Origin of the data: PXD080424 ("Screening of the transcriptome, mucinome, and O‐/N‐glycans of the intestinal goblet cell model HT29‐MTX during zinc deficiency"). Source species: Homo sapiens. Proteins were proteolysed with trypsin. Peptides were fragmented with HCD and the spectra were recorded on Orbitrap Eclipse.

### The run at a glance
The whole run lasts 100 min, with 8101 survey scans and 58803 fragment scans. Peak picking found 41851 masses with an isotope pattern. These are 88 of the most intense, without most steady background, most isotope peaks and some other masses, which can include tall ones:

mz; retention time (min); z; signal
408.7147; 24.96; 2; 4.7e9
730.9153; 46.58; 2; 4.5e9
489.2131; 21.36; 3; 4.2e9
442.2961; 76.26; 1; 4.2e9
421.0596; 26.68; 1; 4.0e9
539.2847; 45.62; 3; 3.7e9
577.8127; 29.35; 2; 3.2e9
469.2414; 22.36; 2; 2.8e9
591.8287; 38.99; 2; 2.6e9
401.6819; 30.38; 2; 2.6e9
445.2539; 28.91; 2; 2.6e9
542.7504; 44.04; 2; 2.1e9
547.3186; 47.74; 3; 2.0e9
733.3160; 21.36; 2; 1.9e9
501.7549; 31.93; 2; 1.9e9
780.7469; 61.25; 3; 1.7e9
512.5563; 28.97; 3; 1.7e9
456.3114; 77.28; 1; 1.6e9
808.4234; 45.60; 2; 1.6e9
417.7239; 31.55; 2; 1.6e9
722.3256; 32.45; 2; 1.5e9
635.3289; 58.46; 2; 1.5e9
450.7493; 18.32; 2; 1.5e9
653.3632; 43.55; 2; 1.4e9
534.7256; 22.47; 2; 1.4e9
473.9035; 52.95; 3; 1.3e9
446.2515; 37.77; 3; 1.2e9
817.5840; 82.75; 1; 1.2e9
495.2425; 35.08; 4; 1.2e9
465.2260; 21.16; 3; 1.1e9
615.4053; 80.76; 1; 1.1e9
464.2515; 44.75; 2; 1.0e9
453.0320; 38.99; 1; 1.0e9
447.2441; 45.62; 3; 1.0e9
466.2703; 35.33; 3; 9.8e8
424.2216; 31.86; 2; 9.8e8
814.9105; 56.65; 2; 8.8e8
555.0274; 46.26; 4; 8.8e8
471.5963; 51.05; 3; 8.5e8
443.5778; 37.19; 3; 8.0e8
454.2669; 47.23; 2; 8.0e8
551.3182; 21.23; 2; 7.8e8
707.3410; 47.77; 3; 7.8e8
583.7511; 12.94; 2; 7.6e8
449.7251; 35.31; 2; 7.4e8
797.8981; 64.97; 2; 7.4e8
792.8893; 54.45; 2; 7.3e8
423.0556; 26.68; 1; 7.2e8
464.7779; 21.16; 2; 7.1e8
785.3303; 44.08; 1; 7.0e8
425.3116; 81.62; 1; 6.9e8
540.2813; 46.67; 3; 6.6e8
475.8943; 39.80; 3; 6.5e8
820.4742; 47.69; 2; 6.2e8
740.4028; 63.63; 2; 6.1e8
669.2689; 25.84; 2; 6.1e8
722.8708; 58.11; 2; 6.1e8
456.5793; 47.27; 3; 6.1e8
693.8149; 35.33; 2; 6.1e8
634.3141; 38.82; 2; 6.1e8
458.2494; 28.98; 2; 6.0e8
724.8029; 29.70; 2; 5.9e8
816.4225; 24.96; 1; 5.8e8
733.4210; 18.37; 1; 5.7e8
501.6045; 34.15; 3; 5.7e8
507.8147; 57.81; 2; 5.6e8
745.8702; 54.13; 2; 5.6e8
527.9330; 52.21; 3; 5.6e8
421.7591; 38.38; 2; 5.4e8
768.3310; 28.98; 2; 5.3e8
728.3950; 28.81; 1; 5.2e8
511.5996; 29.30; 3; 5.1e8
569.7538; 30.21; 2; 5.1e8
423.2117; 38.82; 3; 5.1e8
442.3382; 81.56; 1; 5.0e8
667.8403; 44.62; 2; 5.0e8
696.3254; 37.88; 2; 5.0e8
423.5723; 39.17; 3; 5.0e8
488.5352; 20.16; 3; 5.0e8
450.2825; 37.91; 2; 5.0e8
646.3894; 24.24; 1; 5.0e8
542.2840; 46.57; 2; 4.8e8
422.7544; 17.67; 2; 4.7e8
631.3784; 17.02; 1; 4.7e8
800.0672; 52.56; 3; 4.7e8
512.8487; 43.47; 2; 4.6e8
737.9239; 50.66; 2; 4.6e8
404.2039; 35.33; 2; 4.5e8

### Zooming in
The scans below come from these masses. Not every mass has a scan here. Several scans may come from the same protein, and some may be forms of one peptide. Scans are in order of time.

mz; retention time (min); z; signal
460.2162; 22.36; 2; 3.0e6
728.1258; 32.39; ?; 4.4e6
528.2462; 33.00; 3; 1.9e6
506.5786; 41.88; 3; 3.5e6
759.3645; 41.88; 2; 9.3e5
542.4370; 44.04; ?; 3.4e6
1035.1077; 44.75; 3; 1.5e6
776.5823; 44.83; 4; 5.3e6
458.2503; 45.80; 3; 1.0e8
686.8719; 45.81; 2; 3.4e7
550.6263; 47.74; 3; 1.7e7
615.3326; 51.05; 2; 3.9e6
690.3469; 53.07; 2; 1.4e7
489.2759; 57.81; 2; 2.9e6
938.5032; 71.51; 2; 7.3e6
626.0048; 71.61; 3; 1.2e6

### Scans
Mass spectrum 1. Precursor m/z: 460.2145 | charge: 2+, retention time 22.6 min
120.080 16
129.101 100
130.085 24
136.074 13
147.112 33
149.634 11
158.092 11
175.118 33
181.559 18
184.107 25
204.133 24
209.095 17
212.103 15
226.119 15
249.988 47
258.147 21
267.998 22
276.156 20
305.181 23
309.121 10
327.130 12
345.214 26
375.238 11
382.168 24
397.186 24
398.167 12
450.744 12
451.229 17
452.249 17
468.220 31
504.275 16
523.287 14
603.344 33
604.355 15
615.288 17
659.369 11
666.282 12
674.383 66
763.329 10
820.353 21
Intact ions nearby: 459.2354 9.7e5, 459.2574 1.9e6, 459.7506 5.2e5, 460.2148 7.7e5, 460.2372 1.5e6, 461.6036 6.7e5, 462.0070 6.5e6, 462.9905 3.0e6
Best hit: VGPTCADEK (99%)
Peak assignments:
129.101: a2
130.085: y1-17
147.112: y1
258.147: y2-18
276.156: y2
382.168: y7^2
666.282: y6
763.329: y7
820.353: y8

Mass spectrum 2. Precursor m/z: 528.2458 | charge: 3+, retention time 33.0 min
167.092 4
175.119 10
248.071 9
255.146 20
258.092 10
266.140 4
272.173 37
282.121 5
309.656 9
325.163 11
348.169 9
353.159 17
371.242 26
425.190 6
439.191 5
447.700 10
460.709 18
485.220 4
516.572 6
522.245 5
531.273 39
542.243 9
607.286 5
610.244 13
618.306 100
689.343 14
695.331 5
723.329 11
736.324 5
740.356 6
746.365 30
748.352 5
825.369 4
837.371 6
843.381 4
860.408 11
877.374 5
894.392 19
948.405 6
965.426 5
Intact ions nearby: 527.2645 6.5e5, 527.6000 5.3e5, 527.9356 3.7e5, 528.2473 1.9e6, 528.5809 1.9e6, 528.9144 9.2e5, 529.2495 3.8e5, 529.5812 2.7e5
Best hit: ASGHPC[+57.0215]LNGASC[+57.0215]VPR (99%)
Peak assignments:
175.119: y1
248.071: internal SC[+57.0215]
255.146: y2-17
258.092: internal PC[+57.0215]
266.140: y4^2
272.173: y2
282.121: internal SGH
309.656: y5^2
325.163: a4
353.159: b4
371.242: y3
439.191: b9-17^2
447.700: b9^2
485.220: internal PC[+57.0215]LN
522.245: parent-18^3
531.273: y4
542.243: internal PC[+57.0215]LNG
610.244: b6
618.306: y5
689.343: y6
695.331: a7
723.329: b7
746.365: y7
837.371: b8
843.381: y8-17
860.408: y8
877.374: b9-17
894.392: b9
948.405: b10-17
965.426: b10

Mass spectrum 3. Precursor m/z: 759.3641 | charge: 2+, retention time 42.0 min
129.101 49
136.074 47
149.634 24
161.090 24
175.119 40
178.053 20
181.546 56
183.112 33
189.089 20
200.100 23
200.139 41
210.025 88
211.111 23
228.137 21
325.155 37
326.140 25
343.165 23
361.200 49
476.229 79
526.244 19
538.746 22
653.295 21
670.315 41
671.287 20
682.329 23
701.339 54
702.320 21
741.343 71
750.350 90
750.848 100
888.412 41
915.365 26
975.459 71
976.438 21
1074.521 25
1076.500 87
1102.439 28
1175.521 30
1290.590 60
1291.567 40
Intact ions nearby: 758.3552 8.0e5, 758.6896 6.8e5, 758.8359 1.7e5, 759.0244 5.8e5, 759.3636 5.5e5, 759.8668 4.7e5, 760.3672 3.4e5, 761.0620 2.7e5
Best hit: QVDVTSFAGHPCTR (99%)
Peak assignments:
175.119: y1
189.089: internal TS
200.139: a2
211.111: b2-17
228.137: b2
325.155: b3-18
326.140: b3-17
343.165: b3
476.229: y4
526.244: b5-17
538.746: y10^2
653.295: y6-17
670.315: y6
741.343: y7
750.350: parent-18^2
750.848: parent-17^2
888.412: y8
975.459: y9
1076.500: y10
1290.590: y12

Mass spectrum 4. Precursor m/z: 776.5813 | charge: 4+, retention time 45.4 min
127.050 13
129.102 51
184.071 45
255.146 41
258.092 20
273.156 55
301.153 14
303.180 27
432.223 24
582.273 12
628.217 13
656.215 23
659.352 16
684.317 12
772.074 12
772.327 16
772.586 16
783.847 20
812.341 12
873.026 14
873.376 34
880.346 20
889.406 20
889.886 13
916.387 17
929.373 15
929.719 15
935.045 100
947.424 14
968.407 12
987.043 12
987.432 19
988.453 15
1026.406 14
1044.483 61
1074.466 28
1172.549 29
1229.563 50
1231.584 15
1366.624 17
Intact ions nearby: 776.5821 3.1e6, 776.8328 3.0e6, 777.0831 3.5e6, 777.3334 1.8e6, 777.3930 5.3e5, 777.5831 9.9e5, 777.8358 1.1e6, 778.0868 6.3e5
Best hit: SGVGEC[+57.0215]GDHPC[+57.0215]LPNPC[+57.0215]HGGAPC[+57.0215]QNLEAGR (90%)
Peak assignments:
127.050: b2-18
258.092: internal PC[+57.0215]
273.156: y5^2
301.153: b4
303.180: y3
432.223: y4
582.273: internal PC[+57.0215]LPN
659.352: y6
772.074: parent-18^4
772.327: parent-17^4
929.373: b17-17^2
935.045: y25^3
947.424: y8
1044.483: y9
1172.549: y11
1229.563: y12
1366.624: y13

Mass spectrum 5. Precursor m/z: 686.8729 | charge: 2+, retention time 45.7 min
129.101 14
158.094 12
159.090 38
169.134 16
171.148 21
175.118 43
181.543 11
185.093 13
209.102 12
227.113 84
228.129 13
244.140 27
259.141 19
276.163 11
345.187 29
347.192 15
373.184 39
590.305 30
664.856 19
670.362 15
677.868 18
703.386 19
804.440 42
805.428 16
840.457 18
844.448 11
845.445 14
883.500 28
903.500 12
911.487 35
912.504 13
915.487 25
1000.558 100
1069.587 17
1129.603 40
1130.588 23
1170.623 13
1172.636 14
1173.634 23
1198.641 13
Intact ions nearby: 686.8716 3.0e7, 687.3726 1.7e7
Best hit: SREPVTLGAWTR (99%)
Peak assignments:
158.094: y1-17
159.090: immonium W
175.118: y1
227.113: b2-17
244.140: b2
259.141: y2-17
276.163: y2
345.187: a3
373.184: b3
590.305: y5
670.362: b6
677.868: parent-18^2
703.386: y6
804.440: y7
840.457: b8
883.500: a9
903.500: y8
911.487: b9
1000.558: y9
1129.603: y10
1170.623: a11
1198.641: b11

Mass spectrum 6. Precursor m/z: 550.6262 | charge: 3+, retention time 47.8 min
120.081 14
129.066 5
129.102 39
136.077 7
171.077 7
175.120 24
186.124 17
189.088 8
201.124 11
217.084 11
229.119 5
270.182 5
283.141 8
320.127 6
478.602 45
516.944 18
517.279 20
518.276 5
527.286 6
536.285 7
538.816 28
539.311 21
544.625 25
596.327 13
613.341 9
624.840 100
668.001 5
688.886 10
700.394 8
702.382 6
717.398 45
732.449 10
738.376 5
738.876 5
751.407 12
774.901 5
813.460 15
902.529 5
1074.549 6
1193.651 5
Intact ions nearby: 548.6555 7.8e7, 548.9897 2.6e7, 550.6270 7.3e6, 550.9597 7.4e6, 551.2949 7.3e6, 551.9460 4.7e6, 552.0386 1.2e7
Best hit: TDGKGDFVSLALRDR (99%)
Peak assignments:
120.081: immonium F
175.120: y1
186.124: internal GK
189.088: a2
201.124: internal SL
217.084: b2
320.127: internal GDF
478.602: y13^3
516.944: y14^3
517.279: y14^3 iso1
538.816: y9^2
544.625: parent-18^3
596.327: y10^2
613.341: y5-17
624.840: y11^2
688.886: y12^2
717.398: y13^2
738.376: b14^2
738.876: b14^2 iso1
774.901: y14^2
813.460: y7-17

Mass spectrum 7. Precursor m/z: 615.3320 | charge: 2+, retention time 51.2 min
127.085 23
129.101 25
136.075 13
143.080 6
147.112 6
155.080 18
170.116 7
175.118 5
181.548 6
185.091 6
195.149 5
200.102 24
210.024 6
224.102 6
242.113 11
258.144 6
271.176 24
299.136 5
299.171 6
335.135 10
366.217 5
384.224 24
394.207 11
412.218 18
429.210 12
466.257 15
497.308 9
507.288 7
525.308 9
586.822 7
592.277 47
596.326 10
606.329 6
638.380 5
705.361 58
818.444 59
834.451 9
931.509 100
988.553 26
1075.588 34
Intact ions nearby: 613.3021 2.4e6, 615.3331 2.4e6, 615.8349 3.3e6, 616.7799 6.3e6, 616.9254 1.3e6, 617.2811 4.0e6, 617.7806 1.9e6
Best hit: GPSGLLLYN[-17.0265]GQK (45%); alternatively GPSGLLLYNGQ[-17.0265]K (30%)
The site of the modification is ambiguous.
Peak assignments, taking the likeliest candidate:
127.085: a2
136.075: immonium Y
147.112: y1
155.080: b2
185.091: internal PS
224.102: b3-18
242.113: b3
258.144: y2-17
299.136: b4
384.224: a5
394.207: b5-18
412.218: b5
429.210: y4
466.257: y8^2
497.308: a6
507.288: b6-18
525.308: b6
586.822: y11^2
592.277: y5
606.329: parent-18^2
638.380: b7
705.361: y6
818.444: y7
931.509: y8
988.553: y9
1075.588: y10

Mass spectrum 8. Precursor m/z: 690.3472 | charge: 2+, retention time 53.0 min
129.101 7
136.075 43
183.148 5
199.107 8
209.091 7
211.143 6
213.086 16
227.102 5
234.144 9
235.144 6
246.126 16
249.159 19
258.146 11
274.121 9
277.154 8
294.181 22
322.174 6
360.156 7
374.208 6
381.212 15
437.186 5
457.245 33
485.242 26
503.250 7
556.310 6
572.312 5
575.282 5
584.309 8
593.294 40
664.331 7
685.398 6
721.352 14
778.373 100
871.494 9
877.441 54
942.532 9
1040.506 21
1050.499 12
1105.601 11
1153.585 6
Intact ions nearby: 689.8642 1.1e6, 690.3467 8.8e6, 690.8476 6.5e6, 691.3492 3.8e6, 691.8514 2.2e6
Best hit: EPLYVGGAPDFSK (99%)
Peak assignments:
129.101: y1-18
136.075: immonium Y
183.148: internal PL-28
199.107: a2
209.091: b2-18
211.143: internal PL
213.086: internal PD
227.102: b2
234.144: y2
249.159: internal LY-28
277.154: internal LY
322.174: b3-18
360.156: internal PDF
374.208: internal PLY
381.212: y3
485.242: b4-18
503.250: b4
575.282: y5-18
584.309: b5-18
593.294: y5
664.331: y6
721.352: y7
778.373: y8
877.441: y9
1040.506: y10
1153.585: y11

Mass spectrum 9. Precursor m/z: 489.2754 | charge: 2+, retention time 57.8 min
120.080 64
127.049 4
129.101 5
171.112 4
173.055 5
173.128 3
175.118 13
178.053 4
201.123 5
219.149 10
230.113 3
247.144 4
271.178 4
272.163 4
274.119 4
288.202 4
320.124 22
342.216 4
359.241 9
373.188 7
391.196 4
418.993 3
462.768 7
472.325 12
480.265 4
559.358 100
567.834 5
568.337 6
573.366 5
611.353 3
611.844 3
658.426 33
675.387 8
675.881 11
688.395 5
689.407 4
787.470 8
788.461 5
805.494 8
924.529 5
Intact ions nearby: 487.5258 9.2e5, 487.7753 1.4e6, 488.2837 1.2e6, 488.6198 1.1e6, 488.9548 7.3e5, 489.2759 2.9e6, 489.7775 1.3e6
Best hit: GDFVSLALR (99%)
Peak assignments:
120.080: immonium F
173.055: b2
173.128: internal SL-28
175.118: y1
201.123: internal SL
219.149: internal FV-28
247.144: internal FV
271.178: y2-17
272.163: internal SLA
288.202: y2
320.124: b3
342.216: y3-17
359.241: y3
472.325: y4
480.265: parent-18^2
559.358: y5
658.426: y6
788.461: y7-17
805.494: y7

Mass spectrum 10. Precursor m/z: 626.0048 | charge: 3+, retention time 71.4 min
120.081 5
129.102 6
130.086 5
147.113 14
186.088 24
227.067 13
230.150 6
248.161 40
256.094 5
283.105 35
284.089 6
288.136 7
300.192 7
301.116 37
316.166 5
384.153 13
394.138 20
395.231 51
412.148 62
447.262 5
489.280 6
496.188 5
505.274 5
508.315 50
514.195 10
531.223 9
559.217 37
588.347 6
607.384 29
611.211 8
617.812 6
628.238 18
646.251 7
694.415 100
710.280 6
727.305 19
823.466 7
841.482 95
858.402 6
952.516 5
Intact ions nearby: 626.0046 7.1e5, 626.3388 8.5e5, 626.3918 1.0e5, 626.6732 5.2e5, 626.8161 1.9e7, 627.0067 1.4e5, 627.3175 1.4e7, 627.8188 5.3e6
Best hit: AAAVSSGFDGAIQLVSLGGR (60%)
Peak assignments:
120.081: immonium F
489.280: y5
588.347: y6

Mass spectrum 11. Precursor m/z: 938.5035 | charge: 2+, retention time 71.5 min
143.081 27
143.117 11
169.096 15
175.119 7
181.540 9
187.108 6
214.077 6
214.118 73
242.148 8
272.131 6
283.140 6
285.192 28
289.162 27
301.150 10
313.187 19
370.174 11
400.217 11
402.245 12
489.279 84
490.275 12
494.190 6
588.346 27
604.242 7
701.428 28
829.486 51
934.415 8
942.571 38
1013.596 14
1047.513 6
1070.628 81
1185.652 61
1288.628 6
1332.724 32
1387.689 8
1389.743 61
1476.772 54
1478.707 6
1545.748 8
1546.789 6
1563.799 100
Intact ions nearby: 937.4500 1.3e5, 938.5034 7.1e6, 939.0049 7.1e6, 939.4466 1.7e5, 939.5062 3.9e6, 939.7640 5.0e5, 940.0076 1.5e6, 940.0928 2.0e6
Best hit: AAAVSSGFDGAIQLVSLGGR (99%)
Peak assignments:
143.081: b2
169.096: internal VS-18
175.119: y1
187.108: internal VS
214.118: b3
242.148: internal IQ
272.131: y3-17
285.192: a4
289.162: y3
313.187: b4
400.217: b5
402.245: y4
489.279: y5
588.346: y6
701.428: y7
829.486: y8
934.415: b11
942.571: y9
1013.596: y10
1047.513: b12
1070.628: y11
1185.652: y12
1288.628: b14
1332.724: y13
1389.743: y14
1476.772: y15
1546.789: y16-17
1563.799: y16

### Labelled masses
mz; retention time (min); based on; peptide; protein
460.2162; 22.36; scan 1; VGPTCADEK; AGRN
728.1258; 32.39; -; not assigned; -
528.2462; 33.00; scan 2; ASGHPC[+57.0215]LNGASC[+57.0215]VPR; AGRN
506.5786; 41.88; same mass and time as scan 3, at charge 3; QVDVTSFAGHPCTR; AGRN
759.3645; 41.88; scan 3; QVDVTSFAGHPCTR; AGRN
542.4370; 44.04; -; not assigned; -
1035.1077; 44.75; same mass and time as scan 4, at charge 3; SGVGEC[+57.0215]GDHPC[+57.0215]LPNPC[+57.0215]HGGAPC[+57.0215]QNLEAGR; AGRN
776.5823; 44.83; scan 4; SGVGEC[+57.0215]GDHPC[+57.0215]LPNPC[+57.0215]HGGAPC[+57.0215]QNLEAGR; AGRN
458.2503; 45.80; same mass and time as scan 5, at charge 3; SREPVTLGAWTR; AGRN
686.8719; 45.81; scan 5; SREPVTLGAWTR; AGRN
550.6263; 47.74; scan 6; TDGKGDFVSLALRDR; AGRN
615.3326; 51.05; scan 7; GPSGLLLYN[-17.0265]GQK (only a guess); AGRN, if the peptide is right
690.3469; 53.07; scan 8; EPLYVGGAPDFSK; AGRN
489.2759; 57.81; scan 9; GDFVSLALR; AGRN
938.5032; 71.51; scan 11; AAAVSSGFDGAIQLVSLGGR; AGRN
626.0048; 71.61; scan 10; AAAVSSGFDGAIQLVSLGGR (uncertain); AGRN, if the peptide is right

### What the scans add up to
- Scans 1, 2, 3, 4, 5, 6, 8, 9 and 11: 9 peptides of Agrin (AGRN, O00468). These scans cover residues 1543-1571, 1581-1589, 1684-1698, 1715-1726, 1765-1777, 1781-1800 and 1811-1839 of its 2068 residues. Scans 7 and 10 may belong here too.